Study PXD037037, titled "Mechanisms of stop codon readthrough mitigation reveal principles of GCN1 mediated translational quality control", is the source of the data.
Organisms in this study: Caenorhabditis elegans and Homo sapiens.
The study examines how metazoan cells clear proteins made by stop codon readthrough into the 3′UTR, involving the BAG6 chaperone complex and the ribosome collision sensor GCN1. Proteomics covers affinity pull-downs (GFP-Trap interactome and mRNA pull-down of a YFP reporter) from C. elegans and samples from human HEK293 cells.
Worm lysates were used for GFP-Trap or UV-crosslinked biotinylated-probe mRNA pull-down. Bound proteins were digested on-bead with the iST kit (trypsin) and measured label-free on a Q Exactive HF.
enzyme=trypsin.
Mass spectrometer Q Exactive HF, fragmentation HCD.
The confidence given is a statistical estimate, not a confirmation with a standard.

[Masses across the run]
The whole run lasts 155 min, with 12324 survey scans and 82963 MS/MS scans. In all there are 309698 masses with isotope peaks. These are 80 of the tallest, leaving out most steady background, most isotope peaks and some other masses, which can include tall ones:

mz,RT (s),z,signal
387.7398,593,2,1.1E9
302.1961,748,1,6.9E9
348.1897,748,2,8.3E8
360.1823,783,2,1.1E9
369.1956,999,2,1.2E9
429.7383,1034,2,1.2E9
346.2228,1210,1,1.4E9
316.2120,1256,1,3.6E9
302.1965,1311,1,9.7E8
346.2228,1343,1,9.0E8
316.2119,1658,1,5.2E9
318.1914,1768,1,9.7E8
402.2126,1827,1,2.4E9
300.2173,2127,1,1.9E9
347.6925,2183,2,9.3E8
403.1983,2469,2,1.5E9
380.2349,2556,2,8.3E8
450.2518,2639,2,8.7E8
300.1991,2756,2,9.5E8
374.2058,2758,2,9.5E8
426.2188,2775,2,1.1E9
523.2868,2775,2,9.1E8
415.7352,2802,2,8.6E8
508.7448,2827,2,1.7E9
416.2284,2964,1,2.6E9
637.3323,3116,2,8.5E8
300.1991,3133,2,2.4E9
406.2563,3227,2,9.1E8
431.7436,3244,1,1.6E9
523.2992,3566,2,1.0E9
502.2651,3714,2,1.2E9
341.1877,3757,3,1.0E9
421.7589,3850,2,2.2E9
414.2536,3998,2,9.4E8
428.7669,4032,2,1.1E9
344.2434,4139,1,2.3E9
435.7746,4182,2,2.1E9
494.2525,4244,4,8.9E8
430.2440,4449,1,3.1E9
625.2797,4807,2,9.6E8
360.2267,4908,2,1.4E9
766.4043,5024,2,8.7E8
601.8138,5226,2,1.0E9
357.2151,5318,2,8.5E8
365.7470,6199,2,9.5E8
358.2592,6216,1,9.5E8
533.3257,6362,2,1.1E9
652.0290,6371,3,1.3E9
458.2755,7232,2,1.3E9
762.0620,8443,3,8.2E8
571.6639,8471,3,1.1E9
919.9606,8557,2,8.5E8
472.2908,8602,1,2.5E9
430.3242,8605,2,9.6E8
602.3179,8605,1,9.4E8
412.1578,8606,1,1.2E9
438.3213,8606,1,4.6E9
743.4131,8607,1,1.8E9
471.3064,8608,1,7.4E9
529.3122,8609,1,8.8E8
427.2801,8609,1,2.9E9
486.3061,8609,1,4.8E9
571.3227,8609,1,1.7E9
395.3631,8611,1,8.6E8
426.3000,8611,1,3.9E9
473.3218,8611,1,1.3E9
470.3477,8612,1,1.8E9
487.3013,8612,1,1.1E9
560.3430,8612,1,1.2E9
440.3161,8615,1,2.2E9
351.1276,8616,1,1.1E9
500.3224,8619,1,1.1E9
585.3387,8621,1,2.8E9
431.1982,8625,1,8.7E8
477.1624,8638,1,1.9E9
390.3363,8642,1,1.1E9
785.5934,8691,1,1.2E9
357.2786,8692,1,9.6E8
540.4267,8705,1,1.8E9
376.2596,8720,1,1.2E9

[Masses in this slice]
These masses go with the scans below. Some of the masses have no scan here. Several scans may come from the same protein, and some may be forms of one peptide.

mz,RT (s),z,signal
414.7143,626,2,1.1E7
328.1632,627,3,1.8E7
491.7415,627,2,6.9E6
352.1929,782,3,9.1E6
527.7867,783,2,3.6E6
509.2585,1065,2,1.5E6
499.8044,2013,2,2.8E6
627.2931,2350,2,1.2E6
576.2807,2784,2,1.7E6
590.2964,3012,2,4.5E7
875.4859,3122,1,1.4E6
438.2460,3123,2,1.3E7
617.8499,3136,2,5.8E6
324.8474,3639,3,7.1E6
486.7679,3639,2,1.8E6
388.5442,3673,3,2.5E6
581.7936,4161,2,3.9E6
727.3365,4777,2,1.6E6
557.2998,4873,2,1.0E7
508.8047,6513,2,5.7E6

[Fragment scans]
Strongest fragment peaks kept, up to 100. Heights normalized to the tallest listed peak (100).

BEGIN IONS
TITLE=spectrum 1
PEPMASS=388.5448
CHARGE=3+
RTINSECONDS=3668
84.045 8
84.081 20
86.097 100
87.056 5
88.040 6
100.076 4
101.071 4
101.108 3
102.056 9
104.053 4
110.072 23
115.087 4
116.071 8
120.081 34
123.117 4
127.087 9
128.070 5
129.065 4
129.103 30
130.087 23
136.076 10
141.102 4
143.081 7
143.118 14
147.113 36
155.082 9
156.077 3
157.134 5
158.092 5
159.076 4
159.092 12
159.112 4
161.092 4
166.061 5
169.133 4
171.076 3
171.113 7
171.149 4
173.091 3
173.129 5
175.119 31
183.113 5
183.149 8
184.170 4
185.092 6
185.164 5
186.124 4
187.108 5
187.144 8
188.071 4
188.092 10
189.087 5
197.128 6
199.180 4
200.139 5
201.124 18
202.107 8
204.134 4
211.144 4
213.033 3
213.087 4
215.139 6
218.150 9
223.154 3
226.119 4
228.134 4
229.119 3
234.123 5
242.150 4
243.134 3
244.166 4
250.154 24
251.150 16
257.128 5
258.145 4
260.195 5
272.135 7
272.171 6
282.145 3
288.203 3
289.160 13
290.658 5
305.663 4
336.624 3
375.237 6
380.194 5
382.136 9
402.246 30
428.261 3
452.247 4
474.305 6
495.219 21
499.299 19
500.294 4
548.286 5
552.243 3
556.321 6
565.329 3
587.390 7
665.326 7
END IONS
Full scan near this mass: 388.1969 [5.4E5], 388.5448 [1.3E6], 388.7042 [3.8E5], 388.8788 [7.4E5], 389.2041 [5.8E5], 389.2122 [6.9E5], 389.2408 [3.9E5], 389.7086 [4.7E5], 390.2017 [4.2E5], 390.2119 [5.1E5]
Proposed peptide: LHEDLGPLNR
Probability correct: 99%
Source protein: Membrane-associated protein gex-3 (gex-3, P55163)
Labelled peaks: y1 (175.119), y2 (289.160), y3 (402.246), y4 (499.299), y4 2+ (250.154), y5 (556.321), b2 (251.150), b3 (380.194), b4 (495.219), b6 (665.326), y1-NH3 (158.092), y2-NH3 (272.135), a2 (223.154), internal HED (382.136), imm. E-H2O (84.045), imm. L/I (86.097), imm. N (87.056), imm. D (88.040), imm. E (102.056), imm. H (110.072)

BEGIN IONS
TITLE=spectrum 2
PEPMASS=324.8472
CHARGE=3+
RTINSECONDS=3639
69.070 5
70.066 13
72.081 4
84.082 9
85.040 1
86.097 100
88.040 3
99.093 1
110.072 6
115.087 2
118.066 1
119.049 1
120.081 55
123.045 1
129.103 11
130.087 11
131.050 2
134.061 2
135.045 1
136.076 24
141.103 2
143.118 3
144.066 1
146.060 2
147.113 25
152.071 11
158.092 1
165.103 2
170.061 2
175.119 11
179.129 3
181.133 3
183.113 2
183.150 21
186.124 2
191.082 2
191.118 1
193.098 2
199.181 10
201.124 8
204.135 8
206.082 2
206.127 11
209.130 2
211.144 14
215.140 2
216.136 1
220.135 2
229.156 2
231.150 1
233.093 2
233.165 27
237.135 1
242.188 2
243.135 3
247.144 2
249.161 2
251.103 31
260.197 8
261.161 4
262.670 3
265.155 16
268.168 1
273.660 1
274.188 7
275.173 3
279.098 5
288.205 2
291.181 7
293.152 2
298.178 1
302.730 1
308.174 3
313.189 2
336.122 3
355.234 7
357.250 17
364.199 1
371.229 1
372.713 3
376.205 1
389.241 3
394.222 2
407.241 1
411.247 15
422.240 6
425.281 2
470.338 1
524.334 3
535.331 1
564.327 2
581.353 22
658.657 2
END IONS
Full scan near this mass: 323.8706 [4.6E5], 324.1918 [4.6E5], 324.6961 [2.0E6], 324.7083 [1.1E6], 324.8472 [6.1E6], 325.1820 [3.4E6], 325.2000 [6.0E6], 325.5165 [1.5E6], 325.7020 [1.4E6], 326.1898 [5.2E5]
Proposed peptide: IDYGIHVR
Probability correct: 99%
Source protein: Methionine aminopeptidase 2 (map-2, H1UBK1)
Labelled peaks: y1 (175.119), y2 (274.188), y3 (411.247), y3 2+ (206.127), y4 (524.334), y4 2+ (262.670), y5 (581.353), y5 2+ (291.181), y6 2+ (372.713), y1-NH3 (158.092), y3-NH3 (394.222), y5-NH3 (564.327), y6-NH3 2+ (364.199), a2 (201.124), internal GIH (308.174), internal DYG (336.122), internal GIHV (407.241), imm. V (72.081), imm. L/I (86.097), imm. D (88.040), imm. H (110.072), imm. Y (136.076)

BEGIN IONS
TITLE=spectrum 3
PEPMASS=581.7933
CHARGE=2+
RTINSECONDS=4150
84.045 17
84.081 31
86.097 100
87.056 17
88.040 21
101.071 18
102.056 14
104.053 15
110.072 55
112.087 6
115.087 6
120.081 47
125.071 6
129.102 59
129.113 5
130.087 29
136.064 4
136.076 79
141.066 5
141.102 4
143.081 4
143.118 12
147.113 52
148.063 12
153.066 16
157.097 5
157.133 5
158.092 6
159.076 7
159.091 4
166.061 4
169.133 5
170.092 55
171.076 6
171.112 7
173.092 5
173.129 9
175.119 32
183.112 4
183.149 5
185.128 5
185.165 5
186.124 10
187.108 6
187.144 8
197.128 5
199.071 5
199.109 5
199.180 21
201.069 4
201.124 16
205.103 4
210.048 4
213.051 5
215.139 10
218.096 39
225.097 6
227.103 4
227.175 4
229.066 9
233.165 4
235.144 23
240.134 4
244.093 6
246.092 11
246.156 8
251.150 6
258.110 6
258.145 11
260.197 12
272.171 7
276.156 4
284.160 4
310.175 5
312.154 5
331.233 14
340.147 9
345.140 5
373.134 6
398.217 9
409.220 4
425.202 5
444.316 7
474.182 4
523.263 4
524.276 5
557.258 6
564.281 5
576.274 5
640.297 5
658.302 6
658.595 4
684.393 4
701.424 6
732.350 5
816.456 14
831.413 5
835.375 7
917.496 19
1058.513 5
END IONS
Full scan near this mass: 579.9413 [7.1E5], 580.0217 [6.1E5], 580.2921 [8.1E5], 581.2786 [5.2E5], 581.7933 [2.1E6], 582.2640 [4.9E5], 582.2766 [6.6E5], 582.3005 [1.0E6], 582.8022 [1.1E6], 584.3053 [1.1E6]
Proposed peptide: NMTDQELAIK
Probability correct: 99%
Source protein: 26S proteasome non-ATPase regulatory subunit 14 (rpn-11, O76577)
Labelled peaks: y1 (147.113), y2 (260.197), y3 (331.233), y4 (444.316), y6 (701.424), y7 (816.456), y8 (917.496), b2 (246.092), y1-H2O (129.102), y1-NH3 (130.087), y6-NH3 (684.393), b2-NH3 (229.066), a1 (87.056), a2 (218.096), internal TDQ (345.140), internal DQE (373.134), internal TDQE (474.182), imm. E-H2O (84.045), imm. K-NH3 (84.081), imm. L/I (86.097), imm. D (88.040), imm. Q (101.071), imm. E (102.056), imm. M (104.053)

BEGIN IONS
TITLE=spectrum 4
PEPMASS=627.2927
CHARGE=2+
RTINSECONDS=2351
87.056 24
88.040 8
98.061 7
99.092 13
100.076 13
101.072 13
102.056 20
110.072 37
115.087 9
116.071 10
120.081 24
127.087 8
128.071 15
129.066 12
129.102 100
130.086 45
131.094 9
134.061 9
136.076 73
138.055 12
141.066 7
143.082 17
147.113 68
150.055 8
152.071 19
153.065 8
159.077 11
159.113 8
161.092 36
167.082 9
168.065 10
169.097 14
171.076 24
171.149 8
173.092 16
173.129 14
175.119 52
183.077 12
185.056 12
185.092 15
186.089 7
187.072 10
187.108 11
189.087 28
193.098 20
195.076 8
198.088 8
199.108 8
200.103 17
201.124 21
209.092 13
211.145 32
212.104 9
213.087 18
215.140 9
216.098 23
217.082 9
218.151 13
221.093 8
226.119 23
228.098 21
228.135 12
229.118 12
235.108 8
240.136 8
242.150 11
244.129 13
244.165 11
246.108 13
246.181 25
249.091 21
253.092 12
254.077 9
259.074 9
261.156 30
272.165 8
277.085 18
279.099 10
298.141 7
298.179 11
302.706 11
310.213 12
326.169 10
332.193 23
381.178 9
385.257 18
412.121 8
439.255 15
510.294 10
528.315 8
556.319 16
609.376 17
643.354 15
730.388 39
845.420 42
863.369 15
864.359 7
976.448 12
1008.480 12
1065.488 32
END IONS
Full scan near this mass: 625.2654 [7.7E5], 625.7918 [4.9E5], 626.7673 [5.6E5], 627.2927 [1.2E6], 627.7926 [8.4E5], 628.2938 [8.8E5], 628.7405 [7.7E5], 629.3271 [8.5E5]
Proposed peptide: TSGYDSSGNPIR
Probability correct: 99%
Source protein: Nucleosome-remodeling factor subunit NURF301-like (nurf-1, Q6BER5)
Labelled peaks: y1 (175.119), y3 (385.257), y5 (556.319), y6 (643.354), y7 (730.388), y8 (845.420), y9 (1008.480), y10 (1065.488), b2 (189.087), b3 (246.108), b2-H2O (171.076), b3-H2O (228.098), a2 (161.092), imm. N (87.056), imm. D (88.040), imm. Y (136.076)

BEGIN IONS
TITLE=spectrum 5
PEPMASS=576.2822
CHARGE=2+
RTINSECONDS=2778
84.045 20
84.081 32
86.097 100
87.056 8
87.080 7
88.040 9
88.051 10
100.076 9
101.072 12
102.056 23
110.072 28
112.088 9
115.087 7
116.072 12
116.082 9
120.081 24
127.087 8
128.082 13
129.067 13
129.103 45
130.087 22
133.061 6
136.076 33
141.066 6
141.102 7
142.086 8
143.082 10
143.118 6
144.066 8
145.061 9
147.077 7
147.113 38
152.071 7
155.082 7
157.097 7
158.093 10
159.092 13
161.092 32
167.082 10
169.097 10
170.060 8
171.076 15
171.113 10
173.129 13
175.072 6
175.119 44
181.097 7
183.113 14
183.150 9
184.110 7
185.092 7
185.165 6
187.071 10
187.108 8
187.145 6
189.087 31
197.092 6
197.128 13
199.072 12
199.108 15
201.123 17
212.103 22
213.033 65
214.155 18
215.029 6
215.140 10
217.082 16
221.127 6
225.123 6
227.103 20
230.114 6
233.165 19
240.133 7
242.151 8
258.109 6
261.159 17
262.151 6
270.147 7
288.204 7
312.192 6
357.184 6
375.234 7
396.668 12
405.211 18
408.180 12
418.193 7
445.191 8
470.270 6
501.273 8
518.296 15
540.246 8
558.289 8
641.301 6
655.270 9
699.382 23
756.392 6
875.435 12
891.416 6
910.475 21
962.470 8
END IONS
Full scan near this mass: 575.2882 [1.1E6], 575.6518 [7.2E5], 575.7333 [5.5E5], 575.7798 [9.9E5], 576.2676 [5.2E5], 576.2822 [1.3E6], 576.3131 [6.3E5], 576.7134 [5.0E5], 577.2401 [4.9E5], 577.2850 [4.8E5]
Proposed peptide: TSSGGGWLGGGSK via the M+1 peak
Probability correct: 85%
Not ruled out: another sequence or form - 15%
Source protein: CX domain-containing protein (CELE_H06I04.6, C7GIK1)
Labelled peaks: y1 (147.113), y5 (405.211), y6 (518.296), y10 (875.435), y11 (962.470), b2 (189.087), y1-H2O (129.103), y1-NH3 (130.087), y6-NH3 (501.273), b2-H2O (171.076), b3-H2O (258.109), a2 (161.092), imm. K-NH3 (84.081), imm. L/I (86.097), imm. W (159.092)

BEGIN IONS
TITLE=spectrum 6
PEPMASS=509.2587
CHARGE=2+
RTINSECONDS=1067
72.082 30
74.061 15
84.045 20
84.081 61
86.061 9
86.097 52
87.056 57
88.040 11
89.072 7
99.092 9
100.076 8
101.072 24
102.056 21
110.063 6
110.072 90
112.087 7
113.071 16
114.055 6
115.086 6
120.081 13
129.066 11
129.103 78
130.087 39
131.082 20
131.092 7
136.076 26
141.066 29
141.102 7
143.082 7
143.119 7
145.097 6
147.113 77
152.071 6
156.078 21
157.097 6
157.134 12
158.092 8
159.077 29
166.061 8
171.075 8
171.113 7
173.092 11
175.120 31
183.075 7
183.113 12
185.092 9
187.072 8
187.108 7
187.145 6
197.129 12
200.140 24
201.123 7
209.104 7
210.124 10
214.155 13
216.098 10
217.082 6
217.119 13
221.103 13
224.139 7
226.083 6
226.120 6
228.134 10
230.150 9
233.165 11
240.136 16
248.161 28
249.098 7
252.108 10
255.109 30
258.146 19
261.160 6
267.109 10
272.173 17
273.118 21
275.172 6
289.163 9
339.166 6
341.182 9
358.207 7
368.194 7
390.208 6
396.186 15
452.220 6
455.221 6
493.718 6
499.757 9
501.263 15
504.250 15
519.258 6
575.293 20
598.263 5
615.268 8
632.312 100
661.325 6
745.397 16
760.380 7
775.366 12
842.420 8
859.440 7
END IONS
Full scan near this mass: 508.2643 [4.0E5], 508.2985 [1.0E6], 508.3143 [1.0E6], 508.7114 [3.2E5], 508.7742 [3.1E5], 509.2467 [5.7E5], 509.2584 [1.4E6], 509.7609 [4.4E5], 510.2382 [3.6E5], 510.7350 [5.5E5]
Proposed peptide: GTNLGANTNR
Probability correct: 99%
Source protein: CX domain-containing protein (CELE_H06I04.6, C7GIK1)
Labelled peaks: y1 (175.120), y2 (289.163), y3 (390.208), y4 (504.250), y5 (575.293), y6 (632.312), y7 (745.397), y8 (859.440), b2 (159.077), b3 (273.118), y1-NH3 (158.092), y8-NH3 (842.420), b2-H2O (141.066), b3-H2O (255.109), b4-H2O (368.194), a2 (131.082), imm. T (74.061), imm. L/I (86.097), imm. N (87.056), imm. R-NH3 (112.087)

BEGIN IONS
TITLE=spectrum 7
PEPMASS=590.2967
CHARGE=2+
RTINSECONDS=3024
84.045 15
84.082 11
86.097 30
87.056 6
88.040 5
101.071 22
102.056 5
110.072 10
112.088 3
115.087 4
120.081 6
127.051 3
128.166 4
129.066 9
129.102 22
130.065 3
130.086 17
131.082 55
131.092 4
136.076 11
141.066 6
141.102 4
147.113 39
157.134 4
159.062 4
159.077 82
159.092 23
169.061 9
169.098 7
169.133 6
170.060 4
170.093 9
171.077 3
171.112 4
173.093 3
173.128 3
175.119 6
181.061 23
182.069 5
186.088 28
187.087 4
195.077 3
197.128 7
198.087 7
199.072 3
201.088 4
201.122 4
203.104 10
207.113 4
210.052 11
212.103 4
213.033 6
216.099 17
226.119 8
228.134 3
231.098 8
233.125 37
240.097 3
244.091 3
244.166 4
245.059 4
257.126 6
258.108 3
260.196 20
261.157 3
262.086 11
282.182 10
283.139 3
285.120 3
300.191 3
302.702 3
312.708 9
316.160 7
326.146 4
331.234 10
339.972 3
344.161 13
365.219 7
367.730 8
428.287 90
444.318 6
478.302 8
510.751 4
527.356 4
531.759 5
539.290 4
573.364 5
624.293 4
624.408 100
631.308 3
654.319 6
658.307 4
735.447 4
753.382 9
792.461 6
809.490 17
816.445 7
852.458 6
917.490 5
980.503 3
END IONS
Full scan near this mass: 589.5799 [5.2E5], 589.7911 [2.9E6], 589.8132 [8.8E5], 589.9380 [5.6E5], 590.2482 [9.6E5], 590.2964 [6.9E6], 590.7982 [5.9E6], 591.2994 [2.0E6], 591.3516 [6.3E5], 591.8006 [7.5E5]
Proposed peptide: NM[Oxidation]TDQELAIK via the M+1 peak
Probability correct: 80%
Not ruled out: another sequence or form - 20%
Source protein: 26S proteasome non-ATPase regulatory subunit 14 (rpn-11, O76577), if the peptide is right
Labelled peaks: y1 (147.113), y2 (260.196), y3 (331.234), y4 (444.318), y5 (573.364), y7 (816.445), y8 (917.490), b2 (262.086), y1-H2O (129.102), y1-NH3 (130.086), b2-CH4SO (198.087), b2-NH3 (245.059), a1 (87.056), imm. E-H2O (84.045), imm. K-NH3 (84.082), imm. L/I (86.097), imm. D (88.040), imm. Q (101.071), imm. E (102.056)

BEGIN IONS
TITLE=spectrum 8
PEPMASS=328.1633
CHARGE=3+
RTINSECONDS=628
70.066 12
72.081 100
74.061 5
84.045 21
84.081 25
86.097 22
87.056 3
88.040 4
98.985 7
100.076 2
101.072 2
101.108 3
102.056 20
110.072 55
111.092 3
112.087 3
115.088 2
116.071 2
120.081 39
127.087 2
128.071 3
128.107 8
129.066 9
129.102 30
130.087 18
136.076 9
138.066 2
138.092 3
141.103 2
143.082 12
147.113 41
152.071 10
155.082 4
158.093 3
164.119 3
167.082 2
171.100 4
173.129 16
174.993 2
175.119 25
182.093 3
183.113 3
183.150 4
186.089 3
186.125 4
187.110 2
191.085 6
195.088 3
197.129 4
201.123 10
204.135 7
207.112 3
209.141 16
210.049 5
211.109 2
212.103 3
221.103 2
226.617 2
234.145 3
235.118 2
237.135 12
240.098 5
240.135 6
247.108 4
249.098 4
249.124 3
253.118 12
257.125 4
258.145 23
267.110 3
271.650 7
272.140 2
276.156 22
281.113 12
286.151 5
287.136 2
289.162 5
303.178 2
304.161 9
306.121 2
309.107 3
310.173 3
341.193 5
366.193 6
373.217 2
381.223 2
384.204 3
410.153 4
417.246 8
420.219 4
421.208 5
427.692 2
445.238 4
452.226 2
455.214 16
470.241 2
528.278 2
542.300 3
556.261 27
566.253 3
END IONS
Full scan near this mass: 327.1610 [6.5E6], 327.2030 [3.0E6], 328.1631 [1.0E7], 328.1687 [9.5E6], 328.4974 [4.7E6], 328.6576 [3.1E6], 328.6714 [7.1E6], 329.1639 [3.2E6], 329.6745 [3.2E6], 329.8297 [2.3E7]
Proposed peptide: HVFEEHGK
Probability correct: 95%
Source protein: RRM domain-containing protein (grld-1, H2KYB8)
Labelled peaks: y1 (147.113), y1 2+ (74.061), y2 (204.135), y3 (341.193), y3 2+ (171.100), y4 (470.241), b2 (237.135), b3 (384.204), b4 2+ (257.125), y1-H2O (129.102), y1-NH3 (130.087), y2-H2O (186.125), y2-NH3 (187.110), y4-H2O (452.226), y4-H2O 2+ (226.617), b3-H2O (366.193), a2 (209.141), imm. V (72.081), imm. E-H2O (84.045), imm. K-NH3 (84.081), imm. K (101.108), imm. E (102.056), imm. H (110.072), imm. F (120.081)

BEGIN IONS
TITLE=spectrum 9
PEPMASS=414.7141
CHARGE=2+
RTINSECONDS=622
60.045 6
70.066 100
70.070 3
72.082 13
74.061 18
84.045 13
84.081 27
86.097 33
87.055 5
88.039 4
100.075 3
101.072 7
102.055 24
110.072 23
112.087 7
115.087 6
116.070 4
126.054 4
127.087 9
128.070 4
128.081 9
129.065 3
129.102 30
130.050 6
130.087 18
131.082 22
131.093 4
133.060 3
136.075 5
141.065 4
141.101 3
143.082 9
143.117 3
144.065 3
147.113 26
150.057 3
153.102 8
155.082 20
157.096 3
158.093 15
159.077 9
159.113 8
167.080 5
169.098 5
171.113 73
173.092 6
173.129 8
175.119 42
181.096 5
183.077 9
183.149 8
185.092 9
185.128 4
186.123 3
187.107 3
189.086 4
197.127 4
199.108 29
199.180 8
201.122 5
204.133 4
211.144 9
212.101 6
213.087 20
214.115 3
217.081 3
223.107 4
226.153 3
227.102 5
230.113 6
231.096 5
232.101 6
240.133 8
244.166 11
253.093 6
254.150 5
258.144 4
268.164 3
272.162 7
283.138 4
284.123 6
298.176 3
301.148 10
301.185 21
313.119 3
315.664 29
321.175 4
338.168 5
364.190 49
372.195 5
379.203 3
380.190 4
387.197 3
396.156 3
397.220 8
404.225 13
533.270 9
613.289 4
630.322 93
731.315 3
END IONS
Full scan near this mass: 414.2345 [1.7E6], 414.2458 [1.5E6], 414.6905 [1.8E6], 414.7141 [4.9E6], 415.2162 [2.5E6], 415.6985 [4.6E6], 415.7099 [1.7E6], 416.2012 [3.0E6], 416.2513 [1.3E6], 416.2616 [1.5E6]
Proposed peptide: TPPETQR
Probability correct: 80%
Not ruled out: another sequence or form - 20%
Source protein: Eukaryotic translation initiation factor 6 (eif-6, O62106), if the peptide is right
Labelled peaks: y1 (175.119), y3 (404.225), y4 (533.270), y5 (630.322), y5 2+ (315.664), y6 2+ (364.190), b2 (199.108), y1-NH3 (158.093), y3-NH3 (387.197), y5-NH3 (613.289), b2-H2O (181.096), a1 (74.061), a2 (171.113), a3 (268.164), internal TQ-H2O (212.101), internal ET-H2O (213.087), internal PE (227.102), internal TQ (230.113), internal ET (231.096), imm. P (70.066), imm. E-H2O (84.045), imm. Q (101.072), imm. E (102.055), imm. R-NH3 (112.087)

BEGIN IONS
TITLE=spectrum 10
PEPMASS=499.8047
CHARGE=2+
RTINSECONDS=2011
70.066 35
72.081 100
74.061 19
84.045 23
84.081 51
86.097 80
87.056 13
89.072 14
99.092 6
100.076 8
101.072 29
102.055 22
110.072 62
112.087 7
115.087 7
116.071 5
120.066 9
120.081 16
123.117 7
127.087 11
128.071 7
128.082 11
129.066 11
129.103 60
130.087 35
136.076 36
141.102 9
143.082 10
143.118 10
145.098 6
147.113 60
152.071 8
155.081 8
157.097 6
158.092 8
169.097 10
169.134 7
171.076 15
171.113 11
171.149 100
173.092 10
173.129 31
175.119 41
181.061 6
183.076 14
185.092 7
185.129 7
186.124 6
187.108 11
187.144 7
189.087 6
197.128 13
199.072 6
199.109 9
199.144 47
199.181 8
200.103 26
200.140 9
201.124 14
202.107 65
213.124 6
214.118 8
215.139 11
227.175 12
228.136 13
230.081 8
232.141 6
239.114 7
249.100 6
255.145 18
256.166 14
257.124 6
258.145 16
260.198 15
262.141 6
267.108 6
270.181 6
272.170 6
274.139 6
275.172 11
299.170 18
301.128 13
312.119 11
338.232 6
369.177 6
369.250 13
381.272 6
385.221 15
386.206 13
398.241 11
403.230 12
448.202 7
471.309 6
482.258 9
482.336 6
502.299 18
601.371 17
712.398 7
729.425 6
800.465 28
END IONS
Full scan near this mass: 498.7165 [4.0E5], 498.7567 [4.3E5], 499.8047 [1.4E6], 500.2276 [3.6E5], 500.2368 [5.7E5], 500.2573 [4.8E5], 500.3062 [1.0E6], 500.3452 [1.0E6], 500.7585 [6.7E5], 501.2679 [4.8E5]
Proposed peptide: VVAQVVQQK
Probability correct: 99%
Source protein: Membrane-associated protein gex-3 (gex-3, P55163)
Labelled peaks: y1 (147.113), y2 (275.172), y3 (403.230), y4 (502.299), y5 (601.371), y6 (729.425), y7 (800.465), b2 (199.144), b3 (270.181), b4 (398.241), y1-H2O (129.103), y1-NH3 (130.087), y2-NH3 (258.145), y3-H2O (385.221), y3-NH3 (386.206), y6-NH3 (712.398), a2 (171.149), internal VAQ (299.170), imm. V (72.081), imm. Q-NH3 (84.045), imm. K-NH3 (84.081), imm. Q (101.072)

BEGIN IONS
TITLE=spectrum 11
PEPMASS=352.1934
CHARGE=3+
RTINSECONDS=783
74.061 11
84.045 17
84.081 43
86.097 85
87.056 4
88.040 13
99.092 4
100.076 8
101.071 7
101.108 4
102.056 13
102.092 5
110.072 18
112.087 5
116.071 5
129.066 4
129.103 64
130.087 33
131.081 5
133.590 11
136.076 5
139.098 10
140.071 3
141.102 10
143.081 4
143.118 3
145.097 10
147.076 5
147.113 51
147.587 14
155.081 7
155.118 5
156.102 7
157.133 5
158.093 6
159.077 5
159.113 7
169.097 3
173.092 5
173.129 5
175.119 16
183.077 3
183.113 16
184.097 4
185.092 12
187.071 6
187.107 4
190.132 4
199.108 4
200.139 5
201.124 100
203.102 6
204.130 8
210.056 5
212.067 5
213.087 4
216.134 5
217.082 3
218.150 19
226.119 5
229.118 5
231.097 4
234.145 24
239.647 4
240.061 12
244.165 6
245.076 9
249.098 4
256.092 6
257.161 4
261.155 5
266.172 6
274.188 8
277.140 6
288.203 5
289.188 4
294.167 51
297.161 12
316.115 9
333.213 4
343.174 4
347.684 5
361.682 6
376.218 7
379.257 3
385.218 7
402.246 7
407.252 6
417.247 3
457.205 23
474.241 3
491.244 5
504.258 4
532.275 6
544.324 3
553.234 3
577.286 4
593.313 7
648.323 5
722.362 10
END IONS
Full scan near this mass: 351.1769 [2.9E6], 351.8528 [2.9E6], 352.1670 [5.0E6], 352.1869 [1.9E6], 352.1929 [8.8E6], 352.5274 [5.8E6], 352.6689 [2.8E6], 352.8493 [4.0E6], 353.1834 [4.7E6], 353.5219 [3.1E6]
Proposed peptide: RHIADEVSK
Probability correct: 99%
Source protein: 26S proteasome non-ATPase regulatory subunit 14 (rpn-11, O76577)
Labelled peaks: y1 (147.113), y1 2+ (74.061), y2 (234.145), y3 (333.213), y5 (577.286), y6 (648.323), b2 (294.167), b2 2+ (147.587), b3 (407.252), b3 2+ (204.130), b4 2+ (239.647), b5 (593.313), b5 2+ (297.161), b6 (722.362), b6 2+ (361.682), y1-H2O (129.103), y1-NH3 (130.087), y2-H2O (216.134), b2-NH3 (277.140), a2 (266.172), a3 (379.257), internal ADE (316.115), imm. E-H2O (84.045), imm. K-NH3 (84.081), imm. L/I (86.097), imm. D (88.040), imm. K (101.108), imm. E (102.056), imm. H (110.072), imm. R-NH3 (112.087)

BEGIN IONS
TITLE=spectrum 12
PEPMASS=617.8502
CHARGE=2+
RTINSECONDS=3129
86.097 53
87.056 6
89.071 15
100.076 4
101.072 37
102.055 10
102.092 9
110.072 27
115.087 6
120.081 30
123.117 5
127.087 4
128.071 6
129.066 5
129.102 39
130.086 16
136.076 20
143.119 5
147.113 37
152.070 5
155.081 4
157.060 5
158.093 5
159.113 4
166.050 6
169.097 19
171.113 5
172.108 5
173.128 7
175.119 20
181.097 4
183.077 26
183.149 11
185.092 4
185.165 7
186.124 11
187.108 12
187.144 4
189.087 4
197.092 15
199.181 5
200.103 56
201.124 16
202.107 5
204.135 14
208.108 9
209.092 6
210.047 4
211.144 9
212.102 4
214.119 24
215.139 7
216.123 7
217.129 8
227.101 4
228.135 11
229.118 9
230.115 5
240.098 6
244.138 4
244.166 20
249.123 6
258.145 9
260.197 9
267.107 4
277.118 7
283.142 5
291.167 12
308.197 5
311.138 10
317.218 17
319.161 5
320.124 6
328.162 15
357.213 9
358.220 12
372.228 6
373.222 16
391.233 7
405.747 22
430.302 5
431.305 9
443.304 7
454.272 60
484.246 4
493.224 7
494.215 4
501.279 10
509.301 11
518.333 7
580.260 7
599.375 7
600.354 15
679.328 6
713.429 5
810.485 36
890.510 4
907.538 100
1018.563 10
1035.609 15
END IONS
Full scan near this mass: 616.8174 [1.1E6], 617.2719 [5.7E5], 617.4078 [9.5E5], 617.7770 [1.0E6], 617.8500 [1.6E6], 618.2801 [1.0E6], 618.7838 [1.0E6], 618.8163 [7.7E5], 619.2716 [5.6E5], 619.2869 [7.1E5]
Proposed peptide: AQQPPIVQPTR
Probability correct: 99%
Source protein: WD_REPEATS_REGION domain-containing protein (sec-31, G5EFY6)
Labelled peaks: y1 (175.119), y3 (373.222), y4 (501.279), y5 (600.354), y6 (713.429), y7 (810.485), y7 2+ (405.747), y8 (907.538), y8 2+ (454.272), b2 (200.103), b3 (328.162), y1-NH3 (158.093), y8-NH3 (890.510), y9-NH3 (1018.563), y9-H2O 2+ (509.301), b2-NH3 (183.077), b3-NH3 (311.138), a2 (172.108), internal PI-CO (183.149), internal PI (211.144), internal VQ (228.135), internal PPI (308.197), imm. L/I (86.097), imm. Q (101.072)

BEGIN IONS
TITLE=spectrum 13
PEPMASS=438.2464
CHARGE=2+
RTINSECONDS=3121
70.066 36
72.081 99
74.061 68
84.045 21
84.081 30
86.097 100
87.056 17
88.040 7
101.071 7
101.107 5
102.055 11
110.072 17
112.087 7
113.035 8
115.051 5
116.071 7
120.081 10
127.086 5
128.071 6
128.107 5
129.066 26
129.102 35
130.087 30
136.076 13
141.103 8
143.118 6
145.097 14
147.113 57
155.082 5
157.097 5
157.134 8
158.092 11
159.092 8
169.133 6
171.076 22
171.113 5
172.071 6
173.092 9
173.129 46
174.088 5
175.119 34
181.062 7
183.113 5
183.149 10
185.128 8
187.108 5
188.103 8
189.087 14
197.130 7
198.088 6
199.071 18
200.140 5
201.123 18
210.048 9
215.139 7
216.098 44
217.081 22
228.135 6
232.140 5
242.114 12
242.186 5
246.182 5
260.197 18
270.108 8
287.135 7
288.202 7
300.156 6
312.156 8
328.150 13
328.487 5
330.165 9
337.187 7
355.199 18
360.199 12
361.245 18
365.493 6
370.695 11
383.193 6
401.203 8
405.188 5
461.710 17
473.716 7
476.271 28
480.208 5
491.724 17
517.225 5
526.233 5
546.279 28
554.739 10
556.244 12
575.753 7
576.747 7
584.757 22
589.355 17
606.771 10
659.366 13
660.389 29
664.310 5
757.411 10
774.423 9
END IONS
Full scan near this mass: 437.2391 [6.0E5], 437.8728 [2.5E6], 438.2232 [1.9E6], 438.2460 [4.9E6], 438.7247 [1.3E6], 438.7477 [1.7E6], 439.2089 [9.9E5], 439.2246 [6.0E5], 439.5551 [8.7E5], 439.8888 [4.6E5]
Proposed peptide: TNALDTLK
Probability correct: 99%
Source protein: DeHydrogenases, Short chain (CELE_F32A5.8, Q95QH4)
Labelled peaks: y1 (147.113), y2 (260.197), y3 (361.245), y4 (476.271), y5 (589.355), y6 (660.389), b2 (216.098), b3 (287.135), y1-H2O (129.102), y1-NH3 (130.087), y2-H2O (242.186), y7-NH3 (757.411), b2-H2O (198.088), b2-NH3 (199.071), b3-NH3 (270.108), b4-NH3 (383.193), a1 (74.061), a2 (188.103), internal ALD (300.156), internal LDT-H2O (312.156), internal LDT (330.165), internal ALDT (401.203), imm. K-NH3 (84.081), imm. L/I (86.097), imm. N (87.056), imm. D (88.040), imm. K (101.107)

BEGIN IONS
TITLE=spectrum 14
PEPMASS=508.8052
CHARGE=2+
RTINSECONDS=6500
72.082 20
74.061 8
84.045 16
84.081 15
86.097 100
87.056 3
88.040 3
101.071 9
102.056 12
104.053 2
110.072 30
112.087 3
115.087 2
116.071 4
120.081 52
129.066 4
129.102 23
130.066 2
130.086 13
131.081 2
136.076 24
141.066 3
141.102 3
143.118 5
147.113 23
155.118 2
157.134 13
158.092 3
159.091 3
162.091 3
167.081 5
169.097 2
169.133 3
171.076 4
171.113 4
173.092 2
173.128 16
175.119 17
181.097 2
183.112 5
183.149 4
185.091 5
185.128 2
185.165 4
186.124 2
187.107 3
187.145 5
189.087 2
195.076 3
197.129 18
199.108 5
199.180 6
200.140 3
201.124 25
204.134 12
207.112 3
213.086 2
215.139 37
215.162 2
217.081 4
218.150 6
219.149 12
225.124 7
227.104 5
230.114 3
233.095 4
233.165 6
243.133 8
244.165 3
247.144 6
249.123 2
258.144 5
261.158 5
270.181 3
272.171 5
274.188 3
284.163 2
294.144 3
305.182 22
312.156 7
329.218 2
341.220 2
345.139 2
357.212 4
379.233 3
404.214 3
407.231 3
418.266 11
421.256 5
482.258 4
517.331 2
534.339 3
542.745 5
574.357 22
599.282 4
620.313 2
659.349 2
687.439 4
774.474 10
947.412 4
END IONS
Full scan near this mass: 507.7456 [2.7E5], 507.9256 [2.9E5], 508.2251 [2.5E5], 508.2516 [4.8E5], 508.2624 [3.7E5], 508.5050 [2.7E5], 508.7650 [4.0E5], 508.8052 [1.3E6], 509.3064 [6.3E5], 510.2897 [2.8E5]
Proposed peptide: ELSLGVITGK
Probability correct: 99%
Source protein: RRM domain-containing protein (grld-1, H2KYB8)
Labelled peaks: y1 (147.113), y2 (204.134), y3 (305.182), y4 (418.266), y5 (517.331), y6 (574.357), y7 (687.439), y8 (774.474), b2 (243.133), y1-H2O (129.102), y1-NH3 (130.086), y2-H2O (186.124), y2-NH3 (187.107), b2-H2O (225.124), b3-H2O (312.156), b5-H2O (482.258), a1 (102.056), a2 (215.139), internal SLG (258.144), internal LGV (270.181), internal SLGV (357.212), imm. V (72.082), imm. T (74.061), imm. E-H2O (84.045), imm. K-NH3 (84.081), imm. L/I (86.097)

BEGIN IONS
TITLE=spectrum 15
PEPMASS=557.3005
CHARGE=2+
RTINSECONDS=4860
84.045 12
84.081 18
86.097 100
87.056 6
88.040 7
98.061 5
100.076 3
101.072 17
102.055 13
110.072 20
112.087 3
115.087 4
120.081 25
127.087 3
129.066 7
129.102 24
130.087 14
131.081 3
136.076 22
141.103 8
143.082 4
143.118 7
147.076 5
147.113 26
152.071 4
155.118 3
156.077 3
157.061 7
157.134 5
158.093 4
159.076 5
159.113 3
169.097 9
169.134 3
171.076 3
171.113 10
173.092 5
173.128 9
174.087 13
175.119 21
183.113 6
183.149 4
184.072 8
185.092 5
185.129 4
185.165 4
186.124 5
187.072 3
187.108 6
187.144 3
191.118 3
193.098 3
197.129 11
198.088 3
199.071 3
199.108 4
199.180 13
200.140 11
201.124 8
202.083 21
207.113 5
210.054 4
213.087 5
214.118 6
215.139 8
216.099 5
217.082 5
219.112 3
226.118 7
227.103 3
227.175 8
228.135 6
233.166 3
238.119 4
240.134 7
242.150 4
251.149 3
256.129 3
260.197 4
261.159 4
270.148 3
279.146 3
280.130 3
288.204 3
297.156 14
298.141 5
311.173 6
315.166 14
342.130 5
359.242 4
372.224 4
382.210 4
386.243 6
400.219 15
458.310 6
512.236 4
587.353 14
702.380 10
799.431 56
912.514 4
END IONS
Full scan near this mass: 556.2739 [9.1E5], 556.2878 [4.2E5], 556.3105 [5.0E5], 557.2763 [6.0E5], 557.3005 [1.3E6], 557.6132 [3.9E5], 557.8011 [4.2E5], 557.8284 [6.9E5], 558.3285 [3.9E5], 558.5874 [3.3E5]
Proposed peptide: NSLPDEVAIR
Probability correct: 99%
Source protein: Eukaryotic translation initiation factor 6 (eif-6, O62106)
Labelled peaks: y1 (175.119), y2 (288.204), y3 (359.242), y4 (458.310), y5 (587.353), y6 (702.380), y7 (799.431), y7 2+ (400.219), y8 (912.514), b2 (202.083), b3 (315.166), y1-NH3 (158.093), b2-H2O (184.072), b3-H2O (297.156), b3-NH3 (298.141), a1 (87.056), a2 (174.087), internal PDE (342.130), internal PDEVA (512.236), imm. E-H2O (84.045), imm. L/I (86.097), imm. D (88.040), imm. E (102.055), imm. R-NH3 (112.087)

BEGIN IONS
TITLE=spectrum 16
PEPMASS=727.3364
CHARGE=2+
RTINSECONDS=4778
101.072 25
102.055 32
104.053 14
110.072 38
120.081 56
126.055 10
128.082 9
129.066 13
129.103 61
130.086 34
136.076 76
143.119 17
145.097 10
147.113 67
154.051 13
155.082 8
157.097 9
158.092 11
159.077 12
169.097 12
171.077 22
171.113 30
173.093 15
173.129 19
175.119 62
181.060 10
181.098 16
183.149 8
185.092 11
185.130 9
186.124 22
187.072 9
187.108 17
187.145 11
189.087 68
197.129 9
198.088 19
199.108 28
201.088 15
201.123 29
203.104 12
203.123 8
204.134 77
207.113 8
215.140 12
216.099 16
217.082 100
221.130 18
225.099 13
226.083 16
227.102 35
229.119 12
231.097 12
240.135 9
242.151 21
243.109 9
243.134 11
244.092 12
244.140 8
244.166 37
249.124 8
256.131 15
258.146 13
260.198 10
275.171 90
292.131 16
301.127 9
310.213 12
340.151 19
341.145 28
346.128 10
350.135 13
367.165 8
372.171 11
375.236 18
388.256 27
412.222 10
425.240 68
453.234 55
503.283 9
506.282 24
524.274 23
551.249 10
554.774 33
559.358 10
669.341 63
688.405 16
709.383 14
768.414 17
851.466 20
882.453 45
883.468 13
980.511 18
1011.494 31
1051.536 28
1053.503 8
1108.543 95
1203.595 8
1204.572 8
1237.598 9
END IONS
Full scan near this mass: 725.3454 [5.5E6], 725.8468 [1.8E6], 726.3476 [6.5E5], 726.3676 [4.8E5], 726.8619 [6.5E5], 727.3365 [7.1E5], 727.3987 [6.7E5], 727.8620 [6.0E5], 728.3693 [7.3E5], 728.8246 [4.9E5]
Proposed peptide: SEEPENVYMTVR
Probability correct: 99%
Source protein: ANK_REP_REGION domain-containing protein (CELE_F26F4.12, Q95QI6)
Labelled peaks: y1 (175.119), y3 (375.236), y4 (506.282), y5 (669.341), y6 (768.414), y7 (882.453), y8 (1011.494), y9 (1108.543), y9 2+ (554.774), y10 (1237.598), b2 (217.082), b3 (346.128), y1-NH3 (158.092), a2 (189.087), internal PEN (341.145), imm. E (102.055), imm. M (104.053), imm. Y (136.076)

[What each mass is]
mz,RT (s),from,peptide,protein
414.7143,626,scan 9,TPPETQR (uncertain),"eif-6, if the peptide is right"
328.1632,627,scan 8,HVFEEHGK,grld-1
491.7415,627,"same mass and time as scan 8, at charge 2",HVFEEHGK,grld-1
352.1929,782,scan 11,RHIADEVSK,rpn-11
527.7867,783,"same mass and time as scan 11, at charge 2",RHIADEVSK,rpn-11
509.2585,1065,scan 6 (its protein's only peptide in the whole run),GTNLGANTNR,CX domain-containing protein (C7GIK1) (rests on one peptide)
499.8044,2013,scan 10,VVAQVVQQK,gex-3
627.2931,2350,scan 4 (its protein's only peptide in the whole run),TSGYDSSGNPIR,nurf-1 (rests on one peptide)
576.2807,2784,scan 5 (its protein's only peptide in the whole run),TSSGGGWLGGGSK via the M+1 peak,CX domain-containing protein (C7GIK1) (rests on one peptide)
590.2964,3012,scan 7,NM[Oxidation]TDQELAIK via the M+1 peak (uncertain),"rpn-11, if the peptide is right"
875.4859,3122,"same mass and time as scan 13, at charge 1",TNALDTLK,"DeHydrogenases, Short chain (Q95QH4)"
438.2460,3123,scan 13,TNALDTLK,"DeHydrogenases, Short chain (Q95QH4)"
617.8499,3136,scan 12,AQQPPIVQPTR,sec-31
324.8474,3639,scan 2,IDYGIHVR,map-2
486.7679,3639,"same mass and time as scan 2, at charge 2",IDYGIHVR,map-2
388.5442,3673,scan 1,LHEDLGPLNR,gex-3
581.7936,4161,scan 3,NMTDQELAIK,rpn-11
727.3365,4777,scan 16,SEEPENVYMTVR,ANK_REP_REGION domain-containing protein (Q95QI6)
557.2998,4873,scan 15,NSLPDEVAIR,eif-6
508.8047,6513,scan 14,ELSLGVITGK,grld-1

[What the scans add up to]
- Scans 1 and 10: 2 peptides of Membrane-associated protein gex-3 (gex-3, P55163). These scans cover residues 190-199 and 634-642 of its 1141 residues.
- Scans 3 and 11: 2 peptides of 26S proteasome non-ATPase regulatory subunit 14 (rpn-11, O76577). These scans cover residues 266-275 and 284-292 of its 312 residues. Scan 7 may belong here too.
- Scans 5 and 6: 2 peptides of CX domain-containing protein (CELE_H06I04.6, C7GIK1). These scans cover residues 57-69 and 81-90 of its 295 residues.
- Scans 8 and 14: 2 peptides of RRM domain-containing protein (grld-1, H2KYB8). These scans cover residues 187-194 and 440-449 of its 520 residues.